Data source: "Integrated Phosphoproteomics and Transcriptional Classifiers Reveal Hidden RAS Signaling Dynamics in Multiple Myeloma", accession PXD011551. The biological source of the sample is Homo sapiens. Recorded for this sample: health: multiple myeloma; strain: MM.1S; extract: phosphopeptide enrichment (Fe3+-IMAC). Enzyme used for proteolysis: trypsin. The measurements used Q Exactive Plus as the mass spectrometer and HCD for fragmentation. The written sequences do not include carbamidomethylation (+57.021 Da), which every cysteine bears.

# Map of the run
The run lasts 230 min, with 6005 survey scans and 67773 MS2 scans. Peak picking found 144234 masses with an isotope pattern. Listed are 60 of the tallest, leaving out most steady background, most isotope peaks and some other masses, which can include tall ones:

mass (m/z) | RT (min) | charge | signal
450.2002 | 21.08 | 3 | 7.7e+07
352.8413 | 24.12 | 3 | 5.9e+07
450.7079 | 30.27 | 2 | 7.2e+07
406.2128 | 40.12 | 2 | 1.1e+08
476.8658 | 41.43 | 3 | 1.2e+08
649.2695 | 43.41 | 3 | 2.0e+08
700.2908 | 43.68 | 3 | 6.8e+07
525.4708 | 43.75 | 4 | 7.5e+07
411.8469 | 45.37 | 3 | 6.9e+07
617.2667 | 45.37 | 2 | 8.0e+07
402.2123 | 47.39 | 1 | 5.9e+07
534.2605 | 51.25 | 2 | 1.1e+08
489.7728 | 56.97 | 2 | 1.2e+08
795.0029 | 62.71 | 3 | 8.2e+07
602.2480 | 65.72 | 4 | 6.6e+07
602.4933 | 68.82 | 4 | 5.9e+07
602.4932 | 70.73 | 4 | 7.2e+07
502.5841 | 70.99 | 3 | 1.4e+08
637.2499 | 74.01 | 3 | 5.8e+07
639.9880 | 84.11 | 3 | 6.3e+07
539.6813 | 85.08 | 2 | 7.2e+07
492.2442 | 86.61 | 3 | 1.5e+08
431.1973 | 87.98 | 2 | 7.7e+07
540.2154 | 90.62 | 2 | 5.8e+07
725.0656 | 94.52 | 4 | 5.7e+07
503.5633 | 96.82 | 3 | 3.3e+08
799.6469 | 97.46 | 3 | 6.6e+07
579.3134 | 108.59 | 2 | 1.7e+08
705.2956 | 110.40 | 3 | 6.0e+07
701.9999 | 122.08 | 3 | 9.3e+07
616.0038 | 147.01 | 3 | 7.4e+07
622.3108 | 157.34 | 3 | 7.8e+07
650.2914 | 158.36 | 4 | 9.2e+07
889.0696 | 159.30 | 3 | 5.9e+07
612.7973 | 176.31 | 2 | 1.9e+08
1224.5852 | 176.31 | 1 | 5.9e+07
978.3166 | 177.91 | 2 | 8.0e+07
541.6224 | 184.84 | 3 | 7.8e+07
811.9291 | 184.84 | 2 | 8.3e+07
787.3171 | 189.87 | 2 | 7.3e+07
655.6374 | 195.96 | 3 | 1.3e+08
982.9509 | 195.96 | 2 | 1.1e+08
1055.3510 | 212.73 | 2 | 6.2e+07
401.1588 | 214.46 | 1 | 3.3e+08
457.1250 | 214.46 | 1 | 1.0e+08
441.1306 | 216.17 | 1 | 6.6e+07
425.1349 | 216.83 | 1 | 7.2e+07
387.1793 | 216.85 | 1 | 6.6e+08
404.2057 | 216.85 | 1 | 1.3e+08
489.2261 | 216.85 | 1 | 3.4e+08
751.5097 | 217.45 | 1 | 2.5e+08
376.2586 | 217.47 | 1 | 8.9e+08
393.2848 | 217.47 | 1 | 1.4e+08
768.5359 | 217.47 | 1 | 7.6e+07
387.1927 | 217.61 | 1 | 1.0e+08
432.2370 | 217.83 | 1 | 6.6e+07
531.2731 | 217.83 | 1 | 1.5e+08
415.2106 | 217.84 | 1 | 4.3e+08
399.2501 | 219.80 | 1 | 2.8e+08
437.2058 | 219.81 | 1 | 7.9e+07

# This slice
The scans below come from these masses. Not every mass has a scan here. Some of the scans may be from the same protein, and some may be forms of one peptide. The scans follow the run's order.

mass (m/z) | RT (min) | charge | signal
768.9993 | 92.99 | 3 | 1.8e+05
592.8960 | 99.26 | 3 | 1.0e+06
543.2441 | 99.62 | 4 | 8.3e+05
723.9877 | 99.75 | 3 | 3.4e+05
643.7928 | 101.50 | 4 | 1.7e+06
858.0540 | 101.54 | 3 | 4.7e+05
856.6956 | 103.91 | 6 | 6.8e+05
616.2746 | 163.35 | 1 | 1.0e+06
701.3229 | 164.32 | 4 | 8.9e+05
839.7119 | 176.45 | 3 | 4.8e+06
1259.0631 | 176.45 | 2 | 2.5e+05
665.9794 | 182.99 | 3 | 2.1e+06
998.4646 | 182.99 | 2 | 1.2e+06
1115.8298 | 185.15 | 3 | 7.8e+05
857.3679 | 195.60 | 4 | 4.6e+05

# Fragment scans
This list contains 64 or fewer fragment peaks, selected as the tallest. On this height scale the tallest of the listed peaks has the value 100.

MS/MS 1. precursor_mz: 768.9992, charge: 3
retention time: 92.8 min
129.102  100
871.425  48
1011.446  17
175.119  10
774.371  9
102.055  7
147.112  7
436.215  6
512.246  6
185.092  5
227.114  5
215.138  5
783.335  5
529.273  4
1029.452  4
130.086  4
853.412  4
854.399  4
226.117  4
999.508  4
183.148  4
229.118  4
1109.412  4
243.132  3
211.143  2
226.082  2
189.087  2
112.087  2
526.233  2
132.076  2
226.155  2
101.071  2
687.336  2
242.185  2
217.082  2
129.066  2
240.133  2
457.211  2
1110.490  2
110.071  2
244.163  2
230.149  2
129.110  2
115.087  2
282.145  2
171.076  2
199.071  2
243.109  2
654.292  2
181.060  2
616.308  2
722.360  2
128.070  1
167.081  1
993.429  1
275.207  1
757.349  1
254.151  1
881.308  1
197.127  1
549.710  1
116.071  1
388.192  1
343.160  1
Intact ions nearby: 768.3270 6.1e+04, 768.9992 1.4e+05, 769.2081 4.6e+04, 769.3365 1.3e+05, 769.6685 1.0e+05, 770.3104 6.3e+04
Marked peaks:
imm Q 101.07
imm E 102.06
imm R-17 112.09
y1 175.12
b2-17 227.11
internal PSAS 343.16
b4 388.19
y8^2 436.22
b5-98 457.21
y4-17 512.25
y4 529.27
y5 616.31
y6 687.34
y7-17 757.35
y7 774.37
y8-18 853.41
y8-17 854.40
y8 871.43
b8-98 881.31
y9 999.51
b10-98 1109.41
Ranked matches:
#1 SRSGS[Phospho]S[Phospho]QELDVKPSASPQER	highly likely
#2 SRS[Phospho]GSS[Phospho]QELDVKPSASPQER	less likely

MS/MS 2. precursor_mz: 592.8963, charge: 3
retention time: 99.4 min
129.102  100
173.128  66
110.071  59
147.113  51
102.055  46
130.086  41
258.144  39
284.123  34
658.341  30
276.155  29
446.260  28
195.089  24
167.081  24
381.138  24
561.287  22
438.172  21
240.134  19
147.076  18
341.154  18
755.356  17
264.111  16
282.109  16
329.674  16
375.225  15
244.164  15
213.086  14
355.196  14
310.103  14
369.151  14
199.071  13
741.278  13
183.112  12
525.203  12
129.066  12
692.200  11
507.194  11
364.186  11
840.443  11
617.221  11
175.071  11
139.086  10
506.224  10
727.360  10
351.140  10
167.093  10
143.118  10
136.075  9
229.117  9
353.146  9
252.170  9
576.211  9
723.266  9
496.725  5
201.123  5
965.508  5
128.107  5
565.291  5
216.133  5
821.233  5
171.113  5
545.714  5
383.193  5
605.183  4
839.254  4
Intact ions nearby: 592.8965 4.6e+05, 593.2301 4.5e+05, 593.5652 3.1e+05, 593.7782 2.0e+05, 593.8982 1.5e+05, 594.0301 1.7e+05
Marked peaks:
imm E 102.06
imm H 110.07
y1-18 129.10
y1-17 130.09
internal AV-28 143.12
a2 147.08
y1 147.11
internal GH-28 167.09
internal AV 171.11
b2 175.07
internal GH 195.09
internal VE-28 201.12
internal PD 213.09
internal VE 229.12
y2-18 258.14
y2 276.16
internal PDA 284.12
y6^2 329.67
a4 341.15
b4-18 351.14
y7-98^2 364.19
b4 369.15
y3 375.23
internal PDAV 383.19
b5-98 438.17
y4 446.26
b6-98 525.20
y5 561.29
b12-98^2 617.22
y6 658.34
b7-18 692.20
y7-98 727.36
b8-98 741.28
b8 839.25
y8-98 840.44
Ranked matches:
#1 SSGHS[Phospho]SSELS[Phospho]PDAVEK	more likely than not
#2 SSGHSS[Phospho]SELS[Phospho]PDAVEK	less likely
#3 SSGHSSS[Phospho]ELS[Phospho]PDAVEK	less likely

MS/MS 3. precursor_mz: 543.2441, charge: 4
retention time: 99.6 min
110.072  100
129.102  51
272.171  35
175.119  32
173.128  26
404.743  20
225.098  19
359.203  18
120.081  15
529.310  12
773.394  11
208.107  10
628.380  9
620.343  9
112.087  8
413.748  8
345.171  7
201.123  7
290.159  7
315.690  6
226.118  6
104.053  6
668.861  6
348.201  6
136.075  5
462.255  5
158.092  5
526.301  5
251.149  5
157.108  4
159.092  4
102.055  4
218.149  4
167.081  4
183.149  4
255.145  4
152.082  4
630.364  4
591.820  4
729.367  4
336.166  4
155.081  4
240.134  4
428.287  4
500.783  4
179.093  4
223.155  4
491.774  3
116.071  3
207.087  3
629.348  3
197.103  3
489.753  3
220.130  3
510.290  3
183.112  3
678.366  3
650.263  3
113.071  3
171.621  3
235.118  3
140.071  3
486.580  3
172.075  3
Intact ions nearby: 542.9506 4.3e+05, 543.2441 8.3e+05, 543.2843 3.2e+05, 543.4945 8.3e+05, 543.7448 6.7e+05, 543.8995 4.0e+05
Marked peaks:
imm M 104.05
imm H 110.07
imm R-17 112.09
internal PG 155.08
y1-18 157.11
y1-17 158.09
internal SL-28 173.13
y1 175.12
internal SL-18 183.11
a2 197.10
internal SL 201.12
b2-18 207.09
b2 225.10
y6-98^2 348.20
y3 359.20
y7-98^2 404.74
y8-98^2 462.26
y9-98^2 526.30
y10-98^2 591.82
y11-98^2 620.34
y12-98^2 668.86
Ranked matches:
#1 HSLSGSS[Phospho]PGMKDIPRT[Phospho]PSR	about even
#2 HSLS[Phospho]GSSPGMKDIPRT[Phospho]PSR	less likely
#3 HSLSGS[Phospho]SPGMKDIPRT[Phospho]PSR	less likely

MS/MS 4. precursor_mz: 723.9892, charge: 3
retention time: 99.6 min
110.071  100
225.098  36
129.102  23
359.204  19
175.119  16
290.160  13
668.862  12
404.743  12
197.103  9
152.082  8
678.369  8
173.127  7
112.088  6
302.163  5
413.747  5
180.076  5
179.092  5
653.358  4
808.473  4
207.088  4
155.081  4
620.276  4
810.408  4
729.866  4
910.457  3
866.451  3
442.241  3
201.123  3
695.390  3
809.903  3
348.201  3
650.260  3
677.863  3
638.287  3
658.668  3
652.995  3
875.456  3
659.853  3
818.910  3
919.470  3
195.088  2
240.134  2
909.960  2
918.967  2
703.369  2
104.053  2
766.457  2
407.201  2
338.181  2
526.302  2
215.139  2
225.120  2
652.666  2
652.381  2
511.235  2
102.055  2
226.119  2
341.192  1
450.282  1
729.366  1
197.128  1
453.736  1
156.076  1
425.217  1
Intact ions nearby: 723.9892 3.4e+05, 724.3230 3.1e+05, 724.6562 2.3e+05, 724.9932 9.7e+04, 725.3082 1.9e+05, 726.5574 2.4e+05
Marked peaks:
imm M 104.05
imm H 110.07
imm R-17 112.09
internal PG 155.08
internal SL-28 173.13
y1 175.12
a2 197.10
internal SL 201.12
b2-18 207.09
b2 225.10
b3 338.18
y3-18 341.19
y6-98^2 348.20
y3 359.20
y7-98^2 404.74
b4-18 407.20
b4 425.22
y4-98 442.24
y7^2 453.74
y8^2 511.24
y9-98^2 526.30
b7-98 638.29
y12-98^2 668.86
y6-98 695.39
y7-98 808.47
Ranked matches:
#1 HSLSGSS[Phospho]PGMKDIPRT[Phospho]PSR	about even
#2 HSLSGS[Phospho]SPGMKDIPRT[Phospho]PSR	less likely
#3 HSLS[Phospho]GSSPGMKDIPRT[Phospho]PSR	less likely
#4 HSLSGSS[Phospho]PGMKDIPRTPS[Phospho]R	less likely

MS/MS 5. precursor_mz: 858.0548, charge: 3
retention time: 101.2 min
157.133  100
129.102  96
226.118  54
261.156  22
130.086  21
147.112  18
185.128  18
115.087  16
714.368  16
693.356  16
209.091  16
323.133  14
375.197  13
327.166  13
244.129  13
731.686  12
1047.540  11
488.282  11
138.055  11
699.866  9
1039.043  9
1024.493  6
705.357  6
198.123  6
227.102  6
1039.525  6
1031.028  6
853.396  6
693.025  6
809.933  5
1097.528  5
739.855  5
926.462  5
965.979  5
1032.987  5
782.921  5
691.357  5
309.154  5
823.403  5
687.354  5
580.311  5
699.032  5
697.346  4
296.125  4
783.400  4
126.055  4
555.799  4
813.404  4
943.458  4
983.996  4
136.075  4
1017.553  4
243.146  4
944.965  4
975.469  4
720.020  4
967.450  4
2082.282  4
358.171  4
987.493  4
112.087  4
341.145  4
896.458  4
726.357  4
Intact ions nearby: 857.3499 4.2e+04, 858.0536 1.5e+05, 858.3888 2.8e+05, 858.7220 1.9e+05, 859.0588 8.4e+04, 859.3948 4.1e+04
Marked peaks:
imm R-17 112.09
y1-18 129.10
y1-17 130.09
y1 147.11
a2 157.13
b2 185.13
y2-18 243.15
y2-17 244.13
y2 261.16
y3-17 358.17
y3 375.20
y4 488.28
y6-17 697.35
b12-98^2 705.36
y7-98 783.40
Ranked matches:
#1 ALPQT[Phospho]PRPRSRS[Phospho]PSS[Phospho]PELNNK	less likely
#2 ALPQTPRPRS[Phospho]RS[Phospho]PSS[Phospho]PELNNK	less likely
#3 ALPQT[Phospho]PRPRS[Phospho]RSPSS[Phospho]PELNNK	less likely

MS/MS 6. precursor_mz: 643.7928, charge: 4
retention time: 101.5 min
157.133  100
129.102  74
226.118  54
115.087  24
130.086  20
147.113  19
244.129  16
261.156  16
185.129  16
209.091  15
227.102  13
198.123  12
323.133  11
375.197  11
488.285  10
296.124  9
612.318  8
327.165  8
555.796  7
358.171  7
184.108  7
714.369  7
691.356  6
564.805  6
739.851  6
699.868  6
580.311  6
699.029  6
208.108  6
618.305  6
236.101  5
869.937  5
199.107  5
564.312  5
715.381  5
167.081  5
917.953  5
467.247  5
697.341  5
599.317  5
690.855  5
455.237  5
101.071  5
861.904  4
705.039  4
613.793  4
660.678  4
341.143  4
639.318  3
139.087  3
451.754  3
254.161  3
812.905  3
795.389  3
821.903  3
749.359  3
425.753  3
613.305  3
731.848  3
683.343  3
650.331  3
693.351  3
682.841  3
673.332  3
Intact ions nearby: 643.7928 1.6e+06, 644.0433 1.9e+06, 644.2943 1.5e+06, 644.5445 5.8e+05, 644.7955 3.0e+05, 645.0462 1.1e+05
Marked peaks:
imm Q 101.07
y1-18 129.10
y1-17 130.09
y1 147.11
a2 157.13
b2 185.13
y2-17 244.13
y2 261.16
y3-17 358.17
y3 375.20
y4 488.29
y5-18 599.32
y6-17 697.34
y6 714.37
Ranked matches:
#1 ALPQT[Phospho]PRPRSRS[Phospho]PSS[Phospho]PELNNK	less likely
#2 ALPQTPRPRSRS[Phospho]PS[Phospho]S[Phospho]PELNNK	less likely
#3 ALPQTPRPRS[Phospho]RS[Phospho]PSS[Phospho]PELNNK	less likely
#4 ALPQT[Phospho]PRPRSRSPS[Phospho]S[Phospho]PELNNK	less likely

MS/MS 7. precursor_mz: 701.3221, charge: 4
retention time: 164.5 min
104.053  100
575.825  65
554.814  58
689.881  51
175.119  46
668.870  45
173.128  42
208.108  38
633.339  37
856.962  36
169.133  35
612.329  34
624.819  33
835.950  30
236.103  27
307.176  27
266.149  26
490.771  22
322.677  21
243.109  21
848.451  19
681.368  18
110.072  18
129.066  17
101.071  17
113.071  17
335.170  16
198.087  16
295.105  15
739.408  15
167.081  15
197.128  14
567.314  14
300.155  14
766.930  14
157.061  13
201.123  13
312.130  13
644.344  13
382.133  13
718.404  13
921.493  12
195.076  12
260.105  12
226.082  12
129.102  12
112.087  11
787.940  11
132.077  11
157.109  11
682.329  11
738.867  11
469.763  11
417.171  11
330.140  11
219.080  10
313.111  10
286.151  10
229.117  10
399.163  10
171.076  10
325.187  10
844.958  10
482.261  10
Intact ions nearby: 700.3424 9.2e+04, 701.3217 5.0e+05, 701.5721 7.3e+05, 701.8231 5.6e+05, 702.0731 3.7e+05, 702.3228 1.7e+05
Marked peaks:
a2 101.07
imm M 104.05
imm R-17 112.09
b2 129.07
y1-18 157.11
y1 175.12
b3 260.11
y2-18 286.15
internal LDA 300.16
internal SNQ-18 312.13
y5^2 322.68
internal SNQ 330.14
internal SSNQ 417.17
y8-98^2 490.77
y10-98^2 575.83
y10^2 624.82
y11-98^2 633.34
y5 644.34
y11^2 682.33
y12-98^2 689.88
y12^2 738.87
y13-98^2 739.41
y14-98^2 787.94
Ranked matches:
#1 AGMSSNQSISS[Phospho]PVLDAVPRT[Phospho]PSRER	less likely
#2 AGMSSNQS[Phospho]ISSPVLDAVPRT[Phospho]PSRER	less likely
#3 AGMS[Phospho]SNQSISSPVLDAVPRT[Phospho]PSRER	less likely
#4 AGMSS[Phospho]NQSISSPVLDAVPRT[Phospho]PSRER	less likely

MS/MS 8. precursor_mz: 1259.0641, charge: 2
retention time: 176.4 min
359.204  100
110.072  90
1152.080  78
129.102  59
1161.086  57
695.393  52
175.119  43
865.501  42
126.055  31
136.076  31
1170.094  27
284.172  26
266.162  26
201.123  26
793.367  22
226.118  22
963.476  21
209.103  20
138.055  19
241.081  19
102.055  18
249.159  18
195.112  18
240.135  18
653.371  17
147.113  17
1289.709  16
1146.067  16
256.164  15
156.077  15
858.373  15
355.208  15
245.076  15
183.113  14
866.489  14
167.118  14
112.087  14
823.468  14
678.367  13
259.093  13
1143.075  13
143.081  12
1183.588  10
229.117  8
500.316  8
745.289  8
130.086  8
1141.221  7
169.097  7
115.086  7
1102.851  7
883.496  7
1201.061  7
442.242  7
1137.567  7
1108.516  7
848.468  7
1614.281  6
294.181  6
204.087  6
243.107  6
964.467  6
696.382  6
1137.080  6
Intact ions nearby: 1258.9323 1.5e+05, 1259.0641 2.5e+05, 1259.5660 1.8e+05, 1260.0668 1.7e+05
Marked peaks:
imm R-17 112.09
y1 175.12
y3 359.20
y4-98 442.24
y6-98 695.39
b8-18 745.29
y6 793.37
b9-18 858.37
y8-98 865.50
y8 963.48
y21-98^2 1146.07
y12-98 1289.71
Ranked matches:
#1 AGMSSNQSISS[Phospho]PVLDAVPRT[Phospho]PSR	less likely
#2 AGMS[Phospho]SNQSISSPVLDAVPRT[Phospho]PSR	less likely
#3 AGMSSNQS[Phospho]ISSPVLDAVPRT[Phospho]PSR	less likely
#4 AGMSS[Phospho]NQSISSPVLDAVPRT[Phospho]PSR	less likely

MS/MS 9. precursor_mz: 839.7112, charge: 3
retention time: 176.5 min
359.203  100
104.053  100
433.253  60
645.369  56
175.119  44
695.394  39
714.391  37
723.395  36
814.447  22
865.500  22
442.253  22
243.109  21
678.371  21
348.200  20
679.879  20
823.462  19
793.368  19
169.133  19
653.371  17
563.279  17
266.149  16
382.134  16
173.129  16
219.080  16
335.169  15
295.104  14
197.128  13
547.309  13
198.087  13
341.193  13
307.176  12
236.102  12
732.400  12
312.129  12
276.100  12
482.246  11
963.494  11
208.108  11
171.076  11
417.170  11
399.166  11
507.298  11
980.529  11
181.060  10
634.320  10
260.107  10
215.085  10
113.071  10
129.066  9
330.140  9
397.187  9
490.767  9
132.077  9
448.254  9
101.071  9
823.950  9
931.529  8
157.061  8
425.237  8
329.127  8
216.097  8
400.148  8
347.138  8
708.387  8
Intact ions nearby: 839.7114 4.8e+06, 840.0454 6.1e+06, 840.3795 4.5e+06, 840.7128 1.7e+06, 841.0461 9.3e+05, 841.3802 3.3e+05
Marked peaks:
a2 101.07
imm M 104.05
b2 129.07
internal PV-28 169.13
y1 175.12
internal PV 197.13
internal MS 219.08
internal NQ 243.11
b3 260.11
internal GMS 276.10
internal SNQ-18 312.13
b4-18 329.13
internal SNQ 330.14
y3-18 341.19
b4 347.14
y6-98^2 348.20
y3 359.20
y6^2 397.19
internal SSNQ 417.17
internal PVLD 425.24
y8-98^2 433.25
y8^2 482.25
y9-98^2 490.77
y10-98^2 547.31
y12-98^2 645.37
y6-98 695.39
y14-98^2 732.40
y6 793.37
y8-98 865.50
y9-98 980.53
Ranked matches:
#1 AGMSSNQS[Phospho]ISSPVLDAVPRT[Phospho]PSR	about even
#2 AGMSS[Phospho]NQSISSPVLDAVPRT[Phospho]PSR	less likely
#3 AGMSSNQSISS[Phospho]PVLDAVPRT[Phospho]PSR	less likely
#4 AGMS[Phospho]SNQSISSPVLDAVPRT[Phospho]PSR	less likely

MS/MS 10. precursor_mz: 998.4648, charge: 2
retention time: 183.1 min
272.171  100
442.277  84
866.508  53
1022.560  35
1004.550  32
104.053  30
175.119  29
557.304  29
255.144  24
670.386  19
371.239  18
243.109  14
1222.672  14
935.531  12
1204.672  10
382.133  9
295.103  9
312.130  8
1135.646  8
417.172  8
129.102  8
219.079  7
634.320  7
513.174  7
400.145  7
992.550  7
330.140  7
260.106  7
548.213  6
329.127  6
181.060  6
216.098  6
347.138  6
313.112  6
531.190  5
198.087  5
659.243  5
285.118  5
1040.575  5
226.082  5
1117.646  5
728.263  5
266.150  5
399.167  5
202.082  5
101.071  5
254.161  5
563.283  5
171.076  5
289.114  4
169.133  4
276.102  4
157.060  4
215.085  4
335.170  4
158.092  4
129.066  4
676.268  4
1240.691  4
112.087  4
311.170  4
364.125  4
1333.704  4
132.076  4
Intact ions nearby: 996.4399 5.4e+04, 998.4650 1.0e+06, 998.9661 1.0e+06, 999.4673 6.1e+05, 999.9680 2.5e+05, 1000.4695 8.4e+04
Marked peaks:
a2 101.07
imm M 104.05
imm R-17 112.09
b2 129.07
y1-17 158.09
y1 175.12
internal QS-18 198.09
internal SN 202.08
internal QS 216.10
internal MS 219.08
internal NQ 243.11
y2-18 254.16
y2-17 255.14
b3 260.11
y2 272.17
internal GMS 276.10
internal SSN 289.11
internal SNQ-18 312.13
b4-18 329.13
internal SNQ 330.14
b4 347.14
internal S[Phospho]PV 364.13
y3 371.24
internal SSNQ 417.17
y4 442.28
b6-17 531.19
b6 548.21
y5 557.30
b7-17 659.24
y6 670.39
b7 676.27
y8 866.51
y9-98 935.53
y10-98 1022.56
y11-98 1135.65
y12-98 1222.67
Ranked matches:
#1 AGMSSNQSISS[Phospho]PVLDAVPR	almost certain

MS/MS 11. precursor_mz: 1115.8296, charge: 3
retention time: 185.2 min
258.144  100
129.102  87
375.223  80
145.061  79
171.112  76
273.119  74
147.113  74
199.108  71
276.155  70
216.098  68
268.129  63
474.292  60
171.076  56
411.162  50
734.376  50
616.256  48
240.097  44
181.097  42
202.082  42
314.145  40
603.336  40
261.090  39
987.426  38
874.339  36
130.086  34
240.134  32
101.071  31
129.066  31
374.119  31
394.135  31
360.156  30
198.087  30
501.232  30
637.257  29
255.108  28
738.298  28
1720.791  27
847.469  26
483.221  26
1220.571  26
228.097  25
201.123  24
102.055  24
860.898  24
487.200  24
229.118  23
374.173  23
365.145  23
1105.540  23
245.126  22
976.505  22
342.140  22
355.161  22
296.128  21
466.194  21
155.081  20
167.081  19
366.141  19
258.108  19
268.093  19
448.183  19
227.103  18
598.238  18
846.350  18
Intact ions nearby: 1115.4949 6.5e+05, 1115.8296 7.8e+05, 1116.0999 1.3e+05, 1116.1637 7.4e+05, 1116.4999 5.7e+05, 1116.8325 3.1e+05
Marked peaks:
imm Q 101.07
imm E 102.06
internal GA 129.07
y1-18 129.10
y1-17 130.09
b2 145.06
y1 147.11
internal PT-28 171.11
internal PT-18 181.10
b3-18 198.09
internal PT 199.11
internal EV-28 201.12
b3 216.10
internal PE 227.10
internal EV 229.12
internal EQ-18 240.10
a4 245.13
b4-18 255.11
internal EQ 258.11
y2-18 258.14
internal ME 261.09
b4 273.12
y2 276.16
b5-18 342.14
internal MEV 360.16
internal DEE 374.12
internal ELM 374.17
y3 375.22
y4 474.29
internal DEEL 487.20
internal PTSSQ 501.23
y5 603.34
internal PTSSQD 616.26
y6 734.38
y15^2 860.90
y8 976.51
y9 1105.54
y10 1220.57
y15 1720.79
Ranked matches:
#1 SGAGSSPETKEQNS[Phospho]ALPTSSQDEELMEVVEK selected as M+1	about even
#2 SGAGSS[Phospho]PETKEQNSALPTSSQDEELMEVVEK selected as M+1	less likely
#3 SGAGSSPET[Phospho]KEQNSALPTSSQDEELMEVVEK selected as M+1	less likely

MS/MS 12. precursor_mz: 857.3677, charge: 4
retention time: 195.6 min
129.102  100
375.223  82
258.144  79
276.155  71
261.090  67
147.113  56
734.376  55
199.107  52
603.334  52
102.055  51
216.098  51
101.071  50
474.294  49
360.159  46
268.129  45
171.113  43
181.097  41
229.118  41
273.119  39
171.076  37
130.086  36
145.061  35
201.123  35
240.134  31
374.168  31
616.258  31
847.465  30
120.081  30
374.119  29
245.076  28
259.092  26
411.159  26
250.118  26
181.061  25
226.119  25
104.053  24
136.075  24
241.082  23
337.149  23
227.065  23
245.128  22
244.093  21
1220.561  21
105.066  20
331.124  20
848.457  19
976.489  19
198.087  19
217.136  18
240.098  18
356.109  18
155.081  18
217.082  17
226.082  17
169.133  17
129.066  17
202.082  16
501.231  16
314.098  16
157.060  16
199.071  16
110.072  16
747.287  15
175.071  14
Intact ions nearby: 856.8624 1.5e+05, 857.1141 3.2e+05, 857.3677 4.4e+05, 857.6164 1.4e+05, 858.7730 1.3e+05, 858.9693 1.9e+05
Marked peaks:
imm Q 101.07
imm E 102.06
imm M 104.05
y1-18 129.10
y1-17 130.09
b2 145.06
y1 147.11
b3-18 198.09
b3 216.10
y2-18 258.14
b4 273.12
y2 276.16
internal SQD 331.12
internal DEE-18 356.11
internal MEV 360.16
internal DEE 374.12
y3 375.22
y4 474.29
internal PTSSQ 501.23
y5 603.33
internal PTSSQD 616.26
y6 734.38
y7 847.47
y10 1220.56
Ranked matches:
#1 SGAGSS[Phospho]PETKEQNS[Phospho]ALPTSSQDEELMEVVEK selected as M+2	less likely
#2 SGAGSS[Phospho]PET[Phospho]KEQNSALPTSSQDEELMEVVEK selected as M+2	less likely
#3 SGAGSS[Phospho]PETKEQNSALPTS[Phospho]SQDEELMEVVEK selected as M+2	less likely
#4 SGAGSS[Phospho]PETKEQNSALPTSS[Phospho]QDEELMEVVEK selected as M+2	less likely

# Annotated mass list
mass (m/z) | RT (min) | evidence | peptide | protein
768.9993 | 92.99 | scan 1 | SRSGS[Phospho]S[Phospho]QELDVKPSASPQER (site uncertain) | SRRM2
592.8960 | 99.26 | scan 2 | SSGHS[Phospho]SSELS[Phospho]PDAVEK (site uncertain) | SRRM2
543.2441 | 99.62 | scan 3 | HSLSGSS[Phospho]PGMKDIPRT[Phospho]PSR (site uncertain) | SRRM2
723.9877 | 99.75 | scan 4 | HSLSGSS[Phospho]PGMKDIPRT[Phospho]PSR (site uncertain) | SRRM2
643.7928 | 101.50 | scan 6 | ALPQT[Phospho]PRPRSRS[Phospho]PSS[Phospho]PELNNK (only a guess) | SRRM2, if the peptide is right
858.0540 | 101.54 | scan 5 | ALPQT[Phospho]PRPRSRS[Phospho]PSS[Phospho]PELNNK (only a guess) | SRRM2, if the peptide is right
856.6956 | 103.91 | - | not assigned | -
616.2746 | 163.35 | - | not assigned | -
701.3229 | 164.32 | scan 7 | AGMSSNQSISS[Phospho]PVLDAVPRT[Phospho]PSRER (only a guess) | SRRM2, if the peptide is right
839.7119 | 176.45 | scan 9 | AGMSSNQS[Phospho]ISSPVLDAVPRT[Phospho]PSR (site uncertain) | SRRM2
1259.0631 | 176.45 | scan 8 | AGMSSNQSISS[Phospho]PVLDAVPRT[Phospho]PSR (only a guess) | SRRM2, if the peptide is right
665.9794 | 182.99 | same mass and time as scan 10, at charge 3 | AGMSSNQSISS[Phospho]PVLDAVPR | SRRM2
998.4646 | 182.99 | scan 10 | AGMSSNQSISS[Phospho]PVLDAVPR | SRRM2
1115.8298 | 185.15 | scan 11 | SGAGSSPETKEQNS[Phospho]ALPTSSQDEELMEVVEK selected as M+1 (site uncertain) | SRRM2
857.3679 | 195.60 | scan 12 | SGAGSS[Phospho]PETKEQNS[Phospho]ALPTSSQDEELMEVVEK selected as M+2 (only a guess) | SRRM2, if the peptide is right

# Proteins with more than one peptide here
- Scans 1, 2, 3, 4, 9, 10 and 11: 6 peptides of Serine/arginine repetitive matrix protein 2 (SRRM2, Q9UQ35). These scans cover residues 1214-1244, 1378-1416, 1457-1475 and 1537-1556 of its 2752 residues. Scans 5, 6, 7, 8 and 12 may belong here too.